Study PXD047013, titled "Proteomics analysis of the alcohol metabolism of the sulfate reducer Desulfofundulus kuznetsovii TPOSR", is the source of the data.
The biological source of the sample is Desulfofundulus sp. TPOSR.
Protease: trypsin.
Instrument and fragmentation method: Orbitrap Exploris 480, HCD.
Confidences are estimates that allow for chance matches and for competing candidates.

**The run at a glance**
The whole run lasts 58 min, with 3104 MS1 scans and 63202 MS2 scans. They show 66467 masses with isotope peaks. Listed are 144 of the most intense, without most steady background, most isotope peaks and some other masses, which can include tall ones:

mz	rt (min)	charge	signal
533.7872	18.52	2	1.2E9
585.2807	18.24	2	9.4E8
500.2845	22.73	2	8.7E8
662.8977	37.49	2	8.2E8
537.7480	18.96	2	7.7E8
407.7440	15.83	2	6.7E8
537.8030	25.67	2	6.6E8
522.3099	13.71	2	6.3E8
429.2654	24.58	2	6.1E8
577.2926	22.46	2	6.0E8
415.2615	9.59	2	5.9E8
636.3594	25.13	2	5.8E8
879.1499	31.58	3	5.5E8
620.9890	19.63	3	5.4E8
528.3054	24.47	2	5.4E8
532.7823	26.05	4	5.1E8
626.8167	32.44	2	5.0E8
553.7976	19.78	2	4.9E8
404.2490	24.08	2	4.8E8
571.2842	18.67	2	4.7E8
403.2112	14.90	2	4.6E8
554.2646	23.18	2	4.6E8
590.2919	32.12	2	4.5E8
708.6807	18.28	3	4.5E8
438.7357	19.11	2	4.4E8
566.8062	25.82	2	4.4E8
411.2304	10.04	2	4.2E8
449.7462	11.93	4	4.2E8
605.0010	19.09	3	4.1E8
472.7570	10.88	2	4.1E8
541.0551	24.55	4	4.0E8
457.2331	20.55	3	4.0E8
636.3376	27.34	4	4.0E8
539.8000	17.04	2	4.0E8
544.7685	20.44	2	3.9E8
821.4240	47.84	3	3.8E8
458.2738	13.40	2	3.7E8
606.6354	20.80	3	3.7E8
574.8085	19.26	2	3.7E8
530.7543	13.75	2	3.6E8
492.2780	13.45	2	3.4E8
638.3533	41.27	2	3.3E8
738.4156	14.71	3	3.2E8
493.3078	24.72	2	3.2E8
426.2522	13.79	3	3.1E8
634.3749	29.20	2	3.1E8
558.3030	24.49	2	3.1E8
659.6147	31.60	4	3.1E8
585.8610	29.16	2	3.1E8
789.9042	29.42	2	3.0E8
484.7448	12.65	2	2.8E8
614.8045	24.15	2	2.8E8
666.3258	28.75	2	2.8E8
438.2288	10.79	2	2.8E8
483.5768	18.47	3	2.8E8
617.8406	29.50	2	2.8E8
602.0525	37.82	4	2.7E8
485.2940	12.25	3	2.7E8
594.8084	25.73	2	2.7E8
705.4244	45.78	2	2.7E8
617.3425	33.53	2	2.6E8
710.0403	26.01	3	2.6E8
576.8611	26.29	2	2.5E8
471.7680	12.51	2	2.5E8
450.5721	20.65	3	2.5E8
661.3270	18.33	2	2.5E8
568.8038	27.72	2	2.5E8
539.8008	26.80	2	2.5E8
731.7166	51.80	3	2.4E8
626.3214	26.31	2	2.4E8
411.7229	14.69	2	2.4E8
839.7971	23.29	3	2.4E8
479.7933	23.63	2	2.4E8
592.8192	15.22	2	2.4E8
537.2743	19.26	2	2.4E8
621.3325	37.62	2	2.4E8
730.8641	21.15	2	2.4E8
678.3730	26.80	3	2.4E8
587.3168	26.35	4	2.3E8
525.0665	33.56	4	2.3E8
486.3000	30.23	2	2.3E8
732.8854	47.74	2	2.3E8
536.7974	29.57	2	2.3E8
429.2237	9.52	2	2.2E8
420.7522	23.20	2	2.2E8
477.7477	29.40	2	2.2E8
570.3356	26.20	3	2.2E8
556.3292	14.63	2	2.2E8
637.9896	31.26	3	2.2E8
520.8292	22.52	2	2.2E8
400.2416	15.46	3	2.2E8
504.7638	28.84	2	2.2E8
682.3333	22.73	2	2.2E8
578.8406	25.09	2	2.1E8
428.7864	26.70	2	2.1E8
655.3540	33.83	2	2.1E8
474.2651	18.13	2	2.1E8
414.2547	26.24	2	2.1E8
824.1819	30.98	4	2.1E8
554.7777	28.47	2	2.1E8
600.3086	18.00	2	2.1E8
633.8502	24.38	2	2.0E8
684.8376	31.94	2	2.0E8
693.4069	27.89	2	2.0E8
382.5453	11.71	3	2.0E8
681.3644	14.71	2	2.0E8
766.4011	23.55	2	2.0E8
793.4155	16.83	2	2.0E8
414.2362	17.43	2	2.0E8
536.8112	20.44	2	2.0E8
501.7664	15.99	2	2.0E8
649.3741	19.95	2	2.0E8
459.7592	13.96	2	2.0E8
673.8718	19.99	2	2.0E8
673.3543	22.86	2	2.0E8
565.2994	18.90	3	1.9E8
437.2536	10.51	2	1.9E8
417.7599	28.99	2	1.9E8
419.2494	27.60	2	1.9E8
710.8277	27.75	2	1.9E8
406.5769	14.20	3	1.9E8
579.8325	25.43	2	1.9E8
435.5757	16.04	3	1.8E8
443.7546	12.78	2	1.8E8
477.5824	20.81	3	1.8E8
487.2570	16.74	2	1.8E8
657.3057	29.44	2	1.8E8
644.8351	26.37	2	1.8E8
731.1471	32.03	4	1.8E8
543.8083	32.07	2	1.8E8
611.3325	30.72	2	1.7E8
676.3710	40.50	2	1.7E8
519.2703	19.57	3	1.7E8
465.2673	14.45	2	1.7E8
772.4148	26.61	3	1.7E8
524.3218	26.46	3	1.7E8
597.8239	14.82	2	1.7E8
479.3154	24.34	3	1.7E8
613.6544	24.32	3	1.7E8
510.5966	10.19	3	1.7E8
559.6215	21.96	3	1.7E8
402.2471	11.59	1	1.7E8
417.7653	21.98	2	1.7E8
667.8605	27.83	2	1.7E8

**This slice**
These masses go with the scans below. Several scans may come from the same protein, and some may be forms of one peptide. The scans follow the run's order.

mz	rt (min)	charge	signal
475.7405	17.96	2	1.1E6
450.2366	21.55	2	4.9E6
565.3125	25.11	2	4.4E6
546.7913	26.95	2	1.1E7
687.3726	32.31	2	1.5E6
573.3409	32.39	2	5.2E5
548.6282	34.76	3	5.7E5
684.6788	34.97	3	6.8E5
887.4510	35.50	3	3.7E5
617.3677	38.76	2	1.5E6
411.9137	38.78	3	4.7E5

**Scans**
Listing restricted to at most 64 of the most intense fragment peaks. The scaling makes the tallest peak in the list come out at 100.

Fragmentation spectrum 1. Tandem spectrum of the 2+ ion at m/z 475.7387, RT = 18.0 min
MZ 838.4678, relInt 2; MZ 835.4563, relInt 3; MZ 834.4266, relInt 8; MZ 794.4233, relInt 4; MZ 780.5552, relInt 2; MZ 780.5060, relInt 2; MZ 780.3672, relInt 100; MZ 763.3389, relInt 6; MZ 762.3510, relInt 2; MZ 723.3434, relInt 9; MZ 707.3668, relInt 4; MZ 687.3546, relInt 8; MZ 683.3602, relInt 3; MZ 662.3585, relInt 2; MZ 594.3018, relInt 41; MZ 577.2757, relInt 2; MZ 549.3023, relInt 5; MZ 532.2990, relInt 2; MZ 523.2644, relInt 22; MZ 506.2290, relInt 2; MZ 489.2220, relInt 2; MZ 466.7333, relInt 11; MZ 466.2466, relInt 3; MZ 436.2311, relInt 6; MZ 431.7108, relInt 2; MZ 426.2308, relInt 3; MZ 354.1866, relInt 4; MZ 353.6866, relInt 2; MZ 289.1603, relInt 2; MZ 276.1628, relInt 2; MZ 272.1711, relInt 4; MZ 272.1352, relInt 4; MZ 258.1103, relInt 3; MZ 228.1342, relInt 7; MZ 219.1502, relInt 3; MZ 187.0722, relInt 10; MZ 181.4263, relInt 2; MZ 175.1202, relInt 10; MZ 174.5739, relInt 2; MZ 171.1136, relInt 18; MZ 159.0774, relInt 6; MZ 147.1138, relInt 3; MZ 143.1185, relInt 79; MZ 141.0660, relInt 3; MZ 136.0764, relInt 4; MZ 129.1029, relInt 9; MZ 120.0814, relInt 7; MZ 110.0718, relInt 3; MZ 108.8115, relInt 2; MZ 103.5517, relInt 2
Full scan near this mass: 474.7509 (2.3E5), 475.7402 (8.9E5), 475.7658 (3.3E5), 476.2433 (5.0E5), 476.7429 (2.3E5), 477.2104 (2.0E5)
Fragment matches: {"y1 +R": 175.1202, "y2 +N": 289.1603, "y3 +F": 436.2311, "y4 +S": 523.2644, "y5 +A": 594.3018, "y6 +E": 723.3434, "y7 +G": 780.3672, "b2 +GI": 171.1136, "b3 +G": 228.1342, "y2-NH3": 272.1352, "y5-NH3": 577.2757, "y7-H2O": 762.3510, "y7-NH3": 763.3389, "a2": 143.1185, "parent-H2O++": 466.7333, "AS-H2O internal": 141.0660, "AS internal": 159.0774, "GE internal": 187.0722, "GEA internal": 258.1103, "immonium F": 120.0814}
Candidate sequences:
1. GIGEASFNR | 0.99

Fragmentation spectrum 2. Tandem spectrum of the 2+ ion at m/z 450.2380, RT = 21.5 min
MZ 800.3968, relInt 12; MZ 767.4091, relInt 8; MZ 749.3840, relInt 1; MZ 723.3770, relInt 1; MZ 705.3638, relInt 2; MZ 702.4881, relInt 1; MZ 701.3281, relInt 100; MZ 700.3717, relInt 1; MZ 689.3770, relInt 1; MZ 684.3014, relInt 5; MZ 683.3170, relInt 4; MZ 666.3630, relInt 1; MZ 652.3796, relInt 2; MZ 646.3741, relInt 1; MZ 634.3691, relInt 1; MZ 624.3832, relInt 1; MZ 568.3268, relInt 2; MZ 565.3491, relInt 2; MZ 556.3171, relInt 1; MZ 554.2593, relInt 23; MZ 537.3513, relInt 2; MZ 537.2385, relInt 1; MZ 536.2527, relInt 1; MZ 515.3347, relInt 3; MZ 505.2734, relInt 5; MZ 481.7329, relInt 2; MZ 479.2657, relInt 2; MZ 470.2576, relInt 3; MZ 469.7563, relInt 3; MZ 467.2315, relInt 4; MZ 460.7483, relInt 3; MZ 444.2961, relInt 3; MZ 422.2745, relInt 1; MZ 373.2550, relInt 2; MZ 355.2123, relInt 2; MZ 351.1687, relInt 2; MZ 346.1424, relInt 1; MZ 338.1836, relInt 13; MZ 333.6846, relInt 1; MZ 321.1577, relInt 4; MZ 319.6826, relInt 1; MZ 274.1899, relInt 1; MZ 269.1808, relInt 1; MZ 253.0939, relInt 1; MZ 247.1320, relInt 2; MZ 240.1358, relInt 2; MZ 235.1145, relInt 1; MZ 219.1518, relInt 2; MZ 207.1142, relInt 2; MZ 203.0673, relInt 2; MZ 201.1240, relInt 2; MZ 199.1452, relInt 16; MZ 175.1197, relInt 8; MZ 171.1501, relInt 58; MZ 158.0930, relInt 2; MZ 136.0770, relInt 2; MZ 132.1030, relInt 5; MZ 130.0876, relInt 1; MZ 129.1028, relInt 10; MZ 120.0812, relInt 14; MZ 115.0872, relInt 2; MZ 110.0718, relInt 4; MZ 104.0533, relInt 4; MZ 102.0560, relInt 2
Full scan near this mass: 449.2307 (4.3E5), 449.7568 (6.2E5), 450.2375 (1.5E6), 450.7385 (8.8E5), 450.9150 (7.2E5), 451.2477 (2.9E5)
Fragment matches: {"y1 +R": 175.1197, "y2 +Y": 338.1836, "y3 +E": 467.2315, "y4 +S": 554.2593, "y5 +F": 701.3281, "y5++": 351.1687, "y6 +V": 800.3968, "b2 +VV": 199.1452, "y1-NH3": 158.0930, "y2-NH3": 321.1577, "y4-H2O": 536.2527, "y5-H2O": 683.3170, "y5-NH3": 684.3014, "a2": 171.1501, "immonium E": 102.0560, "immonium F": 120.0812, "immonium Y": 136.0770}
Candidate sequences:
1. VVFSEYR | 0.99

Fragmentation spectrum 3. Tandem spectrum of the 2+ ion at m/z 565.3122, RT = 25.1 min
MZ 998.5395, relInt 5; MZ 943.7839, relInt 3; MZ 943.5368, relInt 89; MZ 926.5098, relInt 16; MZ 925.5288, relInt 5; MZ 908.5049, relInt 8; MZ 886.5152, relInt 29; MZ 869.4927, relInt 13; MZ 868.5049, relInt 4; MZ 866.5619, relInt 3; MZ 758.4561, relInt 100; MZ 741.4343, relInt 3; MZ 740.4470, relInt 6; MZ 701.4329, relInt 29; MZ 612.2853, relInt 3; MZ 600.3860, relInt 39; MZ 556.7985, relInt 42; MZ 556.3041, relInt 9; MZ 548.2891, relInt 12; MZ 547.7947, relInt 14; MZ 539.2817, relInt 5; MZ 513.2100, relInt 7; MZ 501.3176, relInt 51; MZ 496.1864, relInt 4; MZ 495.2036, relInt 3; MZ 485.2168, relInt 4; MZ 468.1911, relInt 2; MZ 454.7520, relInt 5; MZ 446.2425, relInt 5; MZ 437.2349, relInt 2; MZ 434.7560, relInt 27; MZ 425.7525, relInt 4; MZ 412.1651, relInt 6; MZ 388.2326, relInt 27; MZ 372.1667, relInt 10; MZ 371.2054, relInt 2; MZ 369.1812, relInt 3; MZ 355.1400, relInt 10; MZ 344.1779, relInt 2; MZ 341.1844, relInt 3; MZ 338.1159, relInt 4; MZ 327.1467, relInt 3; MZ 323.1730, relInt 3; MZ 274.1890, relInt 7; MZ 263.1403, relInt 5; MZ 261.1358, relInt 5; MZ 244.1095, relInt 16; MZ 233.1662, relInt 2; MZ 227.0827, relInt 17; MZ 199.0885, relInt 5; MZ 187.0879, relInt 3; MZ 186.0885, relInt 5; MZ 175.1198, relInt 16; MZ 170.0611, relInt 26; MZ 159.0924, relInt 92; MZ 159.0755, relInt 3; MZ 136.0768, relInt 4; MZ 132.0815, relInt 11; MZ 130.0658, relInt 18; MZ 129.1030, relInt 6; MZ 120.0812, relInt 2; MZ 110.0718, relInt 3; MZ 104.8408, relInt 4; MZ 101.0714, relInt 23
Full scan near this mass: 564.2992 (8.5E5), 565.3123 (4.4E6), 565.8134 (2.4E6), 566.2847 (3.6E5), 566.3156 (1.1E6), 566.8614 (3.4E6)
Fragment matches: {"y1 +R": 175.1198, "y2 +V": 274.1890, "y3 +N": 388.2326, "y4 +I": 501.3176, "y5 +V": 600.3860, "y6 +T": 701.4329, "y7 +G": 758.4561, "y8 +Q": 886.5152, "y9 +G": 943.5368, "b2 +WG": 244.1095, "b3 +Q": 372.1667, "y3-NH3": 371.2054, "y7-H2O": 740.4470, "y7-NH3": 741.4343, "y8-H2O": 868.5049, "y8-NH3": 869.4927, "y8-H2O++": 434.7560, "y9-H2O": 925.5288, "y9-NH3": 926.5098, "b3-NH3": 355.1400, "b4-NH3": 412.1651, "b5-NH3": 513.2100, "b6-NH3": 612.2853, "parent-H2O++": 556.3041, "parent-NH3++": 556.7985, "GT internal": 159.0755, "GQ internal": 186.0885, "immonium Q": 101.0714, "immonium W": 159.0924}
Candidate sequences:
1. WGQGTVINVR | 0.99

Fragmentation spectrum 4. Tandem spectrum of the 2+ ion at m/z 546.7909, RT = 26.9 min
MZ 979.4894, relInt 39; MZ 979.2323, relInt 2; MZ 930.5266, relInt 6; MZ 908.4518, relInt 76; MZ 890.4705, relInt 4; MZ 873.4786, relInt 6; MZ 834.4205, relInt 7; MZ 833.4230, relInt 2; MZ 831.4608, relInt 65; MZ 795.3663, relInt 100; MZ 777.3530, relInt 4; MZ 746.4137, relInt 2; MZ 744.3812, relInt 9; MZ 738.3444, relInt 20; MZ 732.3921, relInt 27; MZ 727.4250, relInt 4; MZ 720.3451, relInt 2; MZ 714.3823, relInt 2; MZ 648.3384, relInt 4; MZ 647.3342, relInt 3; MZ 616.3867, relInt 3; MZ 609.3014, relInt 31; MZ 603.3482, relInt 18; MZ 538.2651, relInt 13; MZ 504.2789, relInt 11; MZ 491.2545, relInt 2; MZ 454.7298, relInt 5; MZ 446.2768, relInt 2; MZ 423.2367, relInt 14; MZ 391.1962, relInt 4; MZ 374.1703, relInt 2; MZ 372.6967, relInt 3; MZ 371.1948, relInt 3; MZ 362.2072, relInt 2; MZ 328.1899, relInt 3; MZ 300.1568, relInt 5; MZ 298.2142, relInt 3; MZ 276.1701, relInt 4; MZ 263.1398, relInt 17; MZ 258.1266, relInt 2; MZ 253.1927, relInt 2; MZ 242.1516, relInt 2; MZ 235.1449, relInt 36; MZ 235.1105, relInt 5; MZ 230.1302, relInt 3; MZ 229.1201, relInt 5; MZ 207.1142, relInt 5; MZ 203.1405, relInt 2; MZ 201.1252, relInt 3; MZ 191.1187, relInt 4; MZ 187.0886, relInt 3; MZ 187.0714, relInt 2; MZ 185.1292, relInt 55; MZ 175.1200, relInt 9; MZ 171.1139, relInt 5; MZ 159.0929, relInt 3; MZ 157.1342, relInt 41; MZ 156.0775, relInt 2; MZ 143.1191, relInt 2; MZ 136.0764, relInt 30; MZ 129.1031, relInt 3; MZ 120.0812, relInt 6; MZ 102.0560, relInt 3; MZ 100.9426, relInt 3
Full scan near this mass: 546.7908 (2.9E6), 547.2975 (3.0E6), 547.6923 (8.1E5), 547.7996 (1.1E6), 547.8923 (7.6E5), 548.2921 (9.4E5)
Fragment matches: {"y1 +R": 175.1200, "y2 +T": 276.1701, "y3 +F": 423.2367, "y4 +D": 538.2651, "y5 +A": 609.3014, "y6 +E": 738.3444, "y7 +G": 795.3663, "y8 +L": 908.4518, "y8++": 454.7298, "y9 +A": 979.4894, "b2 +IA": 185.1292, "b3 +L": 298.2142, "y7-H2O": 777.3530, "a2": 157.1342, "LG-CO internal": 143.1191, "LG internal": 171.1139, "GE internal": 187.0714, "ALG internal": 242.1516, "LGE internal": 300.1568, "ALGE internal": 371.1948, "immonium E": 102.0560, "immonium F": 120.0812}
Candidate sequences:
1. IALGEADFTR | 0.99
Further peaks fit a co-eluting peptide: YVVEVLTDR, charge 2, m/z 547.30; its peaks: b2 263.1398, b3 362.2072, y3 391.1962, b4 491.2545, y4 504.2789, y5 603.3482, y6 732.3921, y7 831.4608, y8 930.5266

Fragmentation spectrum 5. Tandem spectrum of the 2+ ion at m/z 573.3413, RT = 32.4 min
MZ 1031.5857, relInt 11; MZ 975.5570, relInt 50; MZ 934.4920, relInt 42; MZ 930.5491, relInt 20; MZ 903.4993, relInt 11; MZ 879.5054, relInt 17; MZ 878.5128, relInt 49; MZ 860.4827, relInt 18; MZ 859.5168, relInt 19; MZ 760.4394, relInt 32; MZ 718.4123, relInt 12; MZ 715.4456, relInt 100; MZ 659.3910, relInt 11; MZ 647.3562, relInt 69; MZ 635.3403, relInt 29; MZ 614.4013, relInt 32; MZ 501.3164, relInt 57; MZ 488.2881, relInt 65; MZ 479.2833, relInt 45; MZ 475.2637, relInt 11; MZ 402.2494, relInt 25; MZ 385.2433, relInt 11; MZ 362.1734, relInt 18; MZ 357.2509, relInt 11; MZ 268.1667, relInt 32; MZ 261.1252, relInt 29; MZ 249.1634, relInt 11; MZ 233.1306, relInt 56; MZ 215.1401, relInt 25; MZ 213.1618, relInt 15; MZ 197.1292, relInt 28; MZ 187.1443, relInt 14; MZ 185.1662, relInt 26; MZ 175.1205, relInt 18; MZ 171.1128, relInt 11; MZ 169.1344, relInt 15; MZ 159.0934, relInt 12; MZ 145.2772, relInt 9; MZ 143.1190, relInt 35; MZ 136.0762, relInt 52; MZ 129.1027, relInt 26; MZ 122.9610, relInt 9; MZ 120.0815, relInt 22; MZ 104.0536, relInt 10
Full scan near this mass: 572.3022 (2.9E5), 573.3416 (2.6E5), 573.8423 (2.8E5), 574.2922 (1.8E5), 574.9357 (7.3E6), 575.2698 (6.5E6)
Fragment matches: {"y1 +R": 175.1205, "y4 +GGL": 402.2494, "y5 +V": 501.3164, "y6 +I": 614.4013, "y7 +T": 715.4456, "y8 +Y": 878.5128, "y9 +P": 975.5570, "y9++": 488.2881, "b2 +GI": 171.1128, "b3 +P": 268.1667, "y9-H2O++": 479.2833, "a2": 143.1190, "IV-CO internal": 185.1662, "TI-CO internal": 187.1443, "TI-H2O internal": 197.1292, "IV internal": 213.1618, "TI internal": 215.1401, "PY-CO internal": 233.1306, "PY internal": 261.1252, "PYT internal": 362.1734, "immonium Y": 136.0762}
Candidate sequences:
1. GIPYTIVGGLR | 0.99

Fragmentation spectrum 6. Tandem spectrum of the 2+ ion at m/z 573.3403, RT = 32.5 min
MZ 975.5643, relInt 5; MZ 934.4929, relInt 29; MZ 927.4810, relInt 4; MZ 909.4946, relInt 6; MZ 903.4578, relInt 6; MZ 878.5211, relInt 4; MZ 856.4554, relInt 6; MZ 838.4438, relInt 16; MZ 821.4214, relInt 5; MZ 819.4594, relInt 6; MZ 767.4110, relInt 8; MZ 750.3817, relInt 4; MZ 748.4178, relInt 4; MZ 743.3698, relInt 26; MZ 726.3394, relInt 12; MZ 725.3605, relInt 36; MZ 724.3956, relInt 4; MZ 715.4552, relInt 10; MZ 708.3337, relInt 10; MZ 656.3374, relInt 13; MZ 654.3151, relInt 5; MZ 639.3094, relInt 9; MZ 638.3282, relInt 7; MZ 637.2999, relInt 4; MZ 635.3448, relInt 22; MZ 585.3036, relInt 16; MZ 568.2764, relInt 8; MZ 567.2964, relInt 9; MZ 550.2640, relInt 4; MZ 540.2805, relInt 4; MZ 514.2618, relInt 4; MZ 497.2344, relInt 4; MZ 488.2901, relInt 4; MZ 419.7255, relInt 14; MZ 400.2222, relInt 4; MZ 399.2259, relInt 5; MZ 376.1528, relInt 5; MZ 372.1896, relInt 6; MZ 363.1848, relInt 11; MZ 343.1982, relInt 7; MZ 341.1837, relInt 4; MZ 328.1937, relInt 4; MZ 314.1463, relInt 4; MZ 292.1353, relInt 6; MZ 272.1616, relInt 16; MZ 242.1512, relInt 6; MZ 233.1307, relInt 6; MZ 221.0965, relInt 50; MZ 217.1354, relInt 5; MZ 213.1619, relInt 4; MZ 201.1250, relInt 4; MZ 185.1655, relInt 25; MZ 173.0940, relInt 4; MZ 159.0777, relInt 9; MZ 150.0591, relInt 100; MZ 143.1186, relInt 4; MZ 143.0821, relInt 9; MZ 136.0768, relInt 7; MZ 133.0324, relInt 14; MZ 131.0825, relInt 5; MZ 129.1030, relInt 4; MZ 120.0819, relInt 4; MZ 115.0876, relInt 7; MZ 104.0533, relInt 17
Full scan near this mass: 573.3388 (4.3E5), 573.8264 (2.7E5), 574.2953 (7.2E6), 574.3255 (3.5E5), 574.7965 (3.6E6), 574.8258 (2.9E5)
The same precursor as scan 5 and at about the same time. Shared peaks include scan 5's y7, y8, y9 and y9++.
Fragment matches: {"y7": 715.4552, "y8 +Y": 878.5211, "y9 +P": 975.5643, "y9++": 488.2901, "y3-NH3": 328.1937, "b5-H2O": 514.2618, "a2": 143.1186, "immonium Y": 136.0768}
Candidate sequences:
1. GIPYTIVGGLR | 0.90

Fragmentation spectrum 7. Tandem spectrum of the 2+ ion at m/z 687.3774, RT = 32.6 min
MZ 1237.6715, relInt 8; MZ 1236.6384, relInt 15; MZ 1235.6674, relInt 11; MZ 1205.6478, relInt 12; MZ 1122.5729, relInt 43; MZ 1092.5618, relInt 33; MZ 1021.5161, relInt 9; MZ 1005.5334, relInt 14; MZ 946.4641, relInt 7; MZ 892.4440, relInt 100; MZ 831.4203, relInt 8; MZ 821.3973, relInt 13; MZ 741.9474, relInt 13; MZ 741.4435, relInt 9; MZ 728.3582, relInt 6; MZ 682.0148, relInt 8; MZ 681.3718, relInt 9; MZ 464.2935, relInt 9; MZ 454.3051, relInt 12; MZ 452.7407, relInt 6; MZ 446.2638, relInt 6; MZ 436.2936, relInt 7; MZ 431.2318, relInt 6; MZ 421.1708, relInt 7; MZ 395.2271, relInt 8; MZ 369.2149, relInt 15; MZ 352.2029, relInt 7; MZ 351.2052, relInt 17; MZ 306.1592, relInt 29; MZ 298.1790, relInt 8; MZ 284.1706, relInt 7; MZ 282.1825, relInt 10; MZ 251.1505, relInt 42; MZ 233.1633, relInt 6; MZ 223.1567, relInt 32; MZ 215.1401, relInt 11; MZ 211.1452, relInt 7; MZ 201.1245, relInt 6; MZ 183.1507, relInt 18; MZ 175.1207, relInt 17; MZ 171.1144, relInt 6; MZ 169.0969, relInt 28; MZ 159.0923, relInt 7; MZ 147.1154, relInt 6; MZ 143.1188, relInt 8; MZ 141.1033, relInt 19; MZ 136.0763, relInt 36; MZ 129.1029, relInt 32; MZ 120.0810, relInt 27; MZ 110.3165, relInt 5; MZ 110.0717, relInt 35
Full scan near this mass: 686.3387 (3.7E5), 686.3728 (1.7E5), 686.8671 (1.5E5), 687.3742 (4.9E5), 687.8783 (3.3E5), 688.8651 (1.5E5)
Fragment matches: {"y1 +K": 147.1154, "y4 +DLA": 446.2638, "y8": 892.4440, "y9 +L": 1005.5334, "y10 +S": 1092.5618, "y11 +I": 1205.6478, "b2 +AP": 169.0969, "b3 +I": 282.1825, "b4 +S": 369.2149, "y1-H2O": 129.1029, "y2-NH3": 201.1245, "b4-H2O": 351.2052, "b5-H2O": 464.2935, "a2": 141.1033, "PIS internal": 298.1790, "immonium Y": 136.0763}
Candidate sequences:
1. APISLPYADDLAK | 0.90

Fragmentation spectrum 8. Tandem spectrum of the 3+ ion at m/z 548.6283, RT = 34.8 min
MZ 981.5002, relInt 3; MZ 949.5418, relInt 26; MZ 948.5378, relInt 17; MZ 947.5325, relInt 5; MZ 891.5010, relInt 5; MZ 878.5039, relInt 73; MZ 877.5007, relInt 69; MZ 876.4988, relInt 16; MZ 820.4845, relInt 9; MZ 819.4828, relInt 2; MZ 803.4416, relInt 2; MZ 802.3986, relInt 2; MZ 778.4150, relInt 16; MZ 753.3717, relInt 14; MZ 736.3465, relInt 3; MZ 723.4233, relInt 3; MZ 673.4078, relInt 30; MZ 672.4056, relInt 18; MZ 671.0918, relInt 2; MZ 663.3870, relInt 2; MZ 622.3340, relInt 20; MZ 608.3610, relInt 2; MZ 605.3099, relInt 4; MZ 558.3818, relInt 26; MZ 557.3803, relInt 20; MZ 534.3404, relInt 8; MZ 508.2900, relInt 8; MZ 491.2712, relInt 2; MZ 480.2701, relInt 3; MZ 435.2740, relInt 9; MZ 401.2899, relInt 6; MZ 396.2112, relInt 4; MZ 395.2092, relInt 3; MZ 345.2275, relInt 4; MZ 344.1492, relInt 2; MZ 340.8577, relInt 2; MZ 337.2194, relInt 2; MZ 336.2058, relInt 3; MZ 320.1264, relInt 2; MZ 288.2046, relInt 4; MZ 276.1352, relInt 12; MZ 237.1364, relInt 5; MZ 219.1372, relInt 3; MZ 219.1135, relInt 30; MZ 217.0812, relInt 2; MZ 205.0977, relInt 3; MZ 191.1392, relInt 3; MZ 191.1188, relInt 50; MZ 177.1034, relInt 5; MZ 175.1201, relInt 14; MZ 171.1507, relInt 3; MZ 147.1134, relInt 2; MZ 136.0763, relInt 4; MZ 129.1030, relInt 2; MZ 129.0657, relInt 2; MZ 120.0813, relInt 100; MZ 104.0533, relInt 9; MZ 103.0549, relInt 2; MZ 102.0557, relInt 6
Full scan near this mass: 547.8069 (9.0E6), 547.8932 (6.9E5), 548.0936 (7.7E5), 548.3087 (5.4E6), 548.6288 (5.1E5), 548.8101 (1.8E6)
Fragment matches: {"y1 +R": 175.1201, "y3 +AV": 345.2275, "y4 +Y": 508.2900, "y5 +N": 622.3340, "y6 +M": 753.3717, "y10++": 605.3099, "b2 +HV": 237.1364, "b3 +V": 336.2058, "b4 +V": 435.2740, "b5 +V": 534.3404, "b6 +E": 663.3870, "b7 +D": 778.4150, "b8 +I": 891.5010, "y6-NH3": 736.3465, "immonium E": 102.0557, "immonium M": 104.0533, "immonium Y": 136.0763}
Candidate sequences:
1. HVVVVEDIMNYAVR | 0.99
Further peaks fit a co-eluting peptide: FAGFDGVIIR, charge 2, m/z 547.81; its peaks: b2 219.1135, b3 276.1352, y2 288.2046, y3 401.2899, y5 557.3803, y6 672.4056, y7 819.4828, y8 876.4988, y9 947.5325

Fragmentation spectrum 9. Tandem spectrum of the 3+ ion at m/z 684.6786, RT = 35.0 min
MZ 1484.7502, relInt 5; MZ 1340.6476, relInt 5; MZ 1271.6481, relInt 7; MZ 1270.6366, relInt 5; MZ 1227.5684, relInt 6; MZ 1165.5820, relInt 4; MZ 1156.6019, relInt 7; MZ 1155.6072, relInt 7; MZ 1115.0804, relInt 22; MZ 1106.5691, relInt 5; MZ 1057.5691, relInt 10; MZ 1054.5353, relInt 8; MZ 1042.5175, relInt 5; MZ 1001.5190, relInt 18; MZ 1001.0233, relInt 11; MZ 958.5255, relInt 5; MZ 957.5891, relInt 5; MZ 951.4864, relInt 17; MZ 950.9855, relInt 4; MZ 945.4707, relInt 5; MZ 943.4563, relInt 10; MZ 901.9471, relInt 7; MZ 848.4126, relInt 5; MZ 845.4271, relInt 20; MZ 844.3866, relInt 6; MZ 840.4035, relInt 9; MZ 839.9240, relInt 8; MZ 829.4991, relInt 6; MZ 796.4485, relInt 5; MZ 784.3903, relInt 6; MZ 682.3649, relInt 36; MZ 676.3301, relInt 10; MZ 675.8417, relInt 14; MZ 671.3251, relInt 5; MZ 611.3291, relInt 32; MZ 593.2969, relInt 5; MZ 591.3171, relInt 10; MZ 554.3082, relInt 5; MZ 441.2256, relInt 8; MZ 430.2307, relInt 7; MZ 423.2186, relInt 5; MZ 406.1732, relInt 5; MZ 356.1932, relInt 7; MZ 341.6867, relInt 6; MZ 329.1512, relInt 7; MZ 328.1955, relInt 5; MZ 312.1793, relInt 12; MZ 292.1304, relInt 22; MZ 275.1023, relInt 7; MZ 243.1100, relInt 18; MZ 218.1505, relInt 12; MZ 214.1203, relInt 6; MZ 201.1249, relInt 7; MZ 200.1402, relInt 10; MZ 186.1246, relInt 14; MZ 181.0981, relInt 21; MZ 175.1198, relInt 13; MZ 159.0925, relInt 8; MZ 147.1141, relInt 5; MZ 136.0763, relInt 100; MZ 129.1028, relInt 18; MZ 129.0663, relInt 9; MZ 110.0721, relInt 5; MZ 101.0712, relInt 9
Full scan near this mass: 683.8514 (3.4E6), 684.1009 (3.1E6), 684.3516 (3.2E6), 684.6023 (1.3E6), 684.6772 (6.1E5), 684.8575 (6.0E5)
Fragment matches: {"y1 +K": 147.1141, "y2 +A": 218.1505, "y4 +PD": 430.2307, "y5 +Y": 593.2969, "y10": 1227.5684, "y11 +L": 1340.6476, "y13++ +NI": 784.3903, "y14++ +Q": 848.4126, "b2 +GA": 129.0663, "b3 +N": 243.1100, "b4 +I": 356.1932, "y1-H2O": 129.1028, "y2-H2O": 200.1402, "y2-NH3": 201.1249, "a2": 101.0712, "immonium Y": 136.0763}
Candidate sequences:
1. GANIQNILDFEKDYPDAK picked at isotope +1 | 0.99

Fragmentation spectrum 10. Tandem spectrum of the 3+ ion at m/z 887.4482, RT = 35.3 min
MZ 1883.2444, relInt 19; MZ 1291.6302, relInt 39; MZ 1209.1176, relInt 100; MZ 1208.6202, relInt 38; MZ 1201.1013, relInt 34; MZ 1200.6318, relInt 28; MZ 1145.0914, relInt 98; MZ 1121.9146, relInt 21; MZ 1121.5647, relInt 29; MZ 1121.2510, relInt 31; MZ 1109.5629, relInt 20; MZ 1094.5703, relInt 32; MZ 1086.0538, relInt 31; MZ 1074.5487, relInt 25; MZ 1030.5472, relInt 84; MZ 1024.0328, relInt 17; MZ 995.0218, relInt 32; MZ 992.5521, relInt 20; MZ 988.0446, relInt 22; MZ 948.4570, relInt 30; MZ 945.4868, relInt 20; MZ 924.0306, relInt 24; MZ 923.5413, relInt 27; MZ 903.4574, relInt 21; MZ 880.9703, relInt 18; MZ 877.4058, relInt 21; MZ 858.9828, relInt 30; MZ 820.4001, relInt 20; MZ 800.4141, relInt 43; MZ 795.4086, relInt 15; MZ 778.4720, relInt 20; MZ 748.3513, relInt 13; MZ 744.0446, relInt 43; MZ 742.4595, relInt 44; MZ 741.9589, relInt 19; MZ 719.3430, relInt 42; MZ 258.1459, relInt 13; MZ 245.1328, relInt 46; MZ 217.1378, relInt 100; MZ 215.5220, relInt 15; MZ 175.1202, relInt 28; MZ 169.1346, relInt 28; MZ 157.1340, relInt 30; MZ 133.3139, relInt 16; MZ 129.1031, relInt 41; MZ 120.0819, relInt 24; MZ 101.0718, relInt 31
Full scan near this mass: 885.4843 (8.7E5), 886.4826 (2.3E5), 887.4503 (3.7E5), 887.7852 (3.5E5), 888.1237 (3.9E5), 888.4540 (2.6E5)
Fragment matches: -
Candidate sequences: no peptide assigned

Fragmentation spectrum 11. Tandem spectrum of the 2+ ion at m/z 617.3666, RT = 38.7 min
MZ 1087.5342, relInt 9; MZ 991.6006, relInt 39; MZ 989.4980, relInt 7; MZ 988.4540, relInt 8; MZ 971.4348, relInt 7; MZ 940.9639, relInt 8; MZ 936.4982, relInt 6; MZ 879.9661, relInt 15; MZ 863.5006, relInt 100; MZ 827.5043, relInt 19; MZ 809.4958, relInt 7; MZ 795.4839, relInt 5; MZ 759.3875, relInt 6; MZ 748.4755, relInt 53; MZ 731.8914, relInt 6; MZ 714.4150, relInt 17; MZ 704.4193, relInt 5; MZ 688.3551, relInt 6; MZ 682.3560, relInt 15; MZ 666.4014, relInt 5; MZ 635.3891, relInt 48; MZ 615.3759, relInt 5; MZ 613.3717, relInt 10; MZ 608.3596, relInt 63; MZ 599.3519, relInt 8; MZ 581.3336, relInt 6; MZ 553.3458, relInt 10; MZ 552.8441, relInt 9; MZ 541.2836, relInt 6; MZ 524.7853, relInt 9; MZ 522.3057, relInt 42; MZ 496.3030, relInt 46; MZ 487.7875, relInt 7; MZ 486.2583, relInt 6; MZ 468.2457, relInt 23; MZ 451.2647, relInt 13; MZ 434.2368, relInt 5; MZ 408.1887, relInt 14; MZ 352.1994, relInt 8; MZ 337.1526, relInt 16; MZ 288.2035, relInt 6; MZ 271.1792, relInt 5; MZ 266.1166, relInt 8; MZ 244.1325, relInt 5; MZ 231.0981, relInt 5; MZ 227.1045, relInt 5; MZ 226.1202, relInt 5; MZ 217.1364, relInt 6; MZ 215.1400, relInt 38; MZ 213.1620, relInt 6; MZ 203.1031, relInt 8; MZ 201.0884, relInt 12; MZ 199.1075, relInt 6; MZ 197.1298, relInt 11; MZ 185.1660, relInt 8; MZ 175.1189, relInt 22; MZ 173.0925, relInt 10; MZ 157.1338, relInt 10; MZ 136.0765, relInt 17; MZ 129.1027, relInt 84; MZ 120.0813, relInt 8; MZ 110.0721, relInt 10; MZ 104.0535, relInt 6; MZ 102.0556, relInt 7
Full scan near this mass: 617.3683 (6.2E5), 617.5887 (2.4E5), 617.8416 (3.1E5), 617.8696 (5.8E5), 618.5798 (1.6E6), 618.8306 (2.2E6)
Fragment matches: {"y1 +R": 175.1189, "y2 +L": 288.2035, "y3 +Y": 451.2647, "y4 +A": 522.3057, "y5 +L": 635.3891, "y6 +L": 748.4755, "y7 +D": 863.5006, "y8 +K": 991.6006, "y8++": 496.3030, "y9++ +I": 552.8441, "b4": 486.2583, "y2-NH3": 271.1792, "y3-NH3": 434.2368, "y8-NH3++": 487.7875, "b4-H2O": 468.2457, "b5-H2O": 581.3336, "a1": 102.0556, "a2": 215.1400, "parent-H2O++": 608.3596, "immonium Y": 136.0765, "y9++ iso1": 553.3458}
Candidate sequences:
1. EIKDLLAYLR | 0.99

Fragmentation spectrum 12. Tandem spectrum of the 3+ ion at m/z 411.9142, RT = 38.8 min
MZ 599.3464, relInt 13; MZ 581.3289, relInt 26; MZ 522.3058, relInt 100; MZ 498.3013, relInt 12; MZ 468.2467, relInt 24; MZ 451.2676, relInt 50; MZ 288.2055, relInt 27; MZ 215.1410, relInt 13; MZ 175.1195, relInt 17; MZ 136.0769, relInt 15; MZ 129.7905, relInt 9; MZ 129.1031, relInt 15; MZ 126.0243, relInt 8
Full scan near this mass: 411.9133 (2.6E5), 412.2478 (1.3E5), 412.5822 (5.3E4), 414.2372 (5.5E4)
Same neutral mass as scan 11, at another charge and at about the same time. Shared peaks include scan 11's y1, y2, y3 and y4.
Fragment matches: {"y1 +R": 175.1195, "y2 +L": 288.2055, "y3 +Y": 451.2676, "y4 +A": 522.3058, "b5": 599.3464, "b4-H2O": 468.2467, "b5-H2O": 581.3289, "a2": 215.1410, "immonium Y": 136.0769}
Candidate sequences:
1. EIKDLLAYLR | 0.99

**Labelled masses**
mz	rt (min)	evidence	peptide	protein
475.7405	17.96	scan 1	GIGEASFNR	ATP-dependent DNA helicase (A0A1M6IUB1)
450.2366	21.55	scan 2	VVFSEYR	Mandelate racemase/muconate lactonizing enzyme family protein (A0A6N7ILC9)
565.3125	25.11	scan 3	WGQGTVINVR	ATP-dependent DNA helicase (A0A1M6IUB1)
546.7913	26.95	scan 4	IALGEADFTR	Mandelate racemase/muconate lactonizing enzyme family protein (A0A6N7ILC9)
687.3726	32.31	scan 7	APISLPYADDLAK	Mandelate racemase/muconate lactonizing enzyme family protein (A0A6N7ILC9)
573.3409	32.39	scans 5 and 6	GIPYTIVGGLR	ATP-dependent DNA helicase (A0A1M6IUB1)
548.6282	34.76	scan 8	HVVVVEDIMNYAVR	MoxR-like ATPase (A0A1M6ALU6)
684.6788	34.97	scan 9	GANIQNILDFEKDYPDAK picked at isotope +1	ATP-dependent DNA helicase (A0A1M6IUB1)
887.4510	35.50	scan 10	unlabelled	-
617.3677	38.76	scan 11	EIKDLLAYLR	ATP-dependent DNA helicase (A0A1M6IUB1)
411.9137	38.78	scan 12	EIKDLLAYLR	ATP-dependent DNA helicase (A0A1M6IUB1)

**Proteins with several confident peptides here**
- Scans 1, 3, 5, 6, 9, 11 and 12: 5 peptides of ATP-dependent DNA helicase (SAMN02745219_02421, A0A1M6IUB1, Desulfofundulus thermosubterraneus). These scans cover residues 255-272, 368-378, 384-393, 414-422 and 695-704 of its 734 residues.
- Scans 2, 4 and 7: 3 peptides of Mandelate racemase/muconate lactonizing enzyme family protein (GFC01_00335, A0A6N7ILC9, Desulfofundulus thermobenzoicus). These scans cover residues 21-40 and 254-263 of its 388 residues.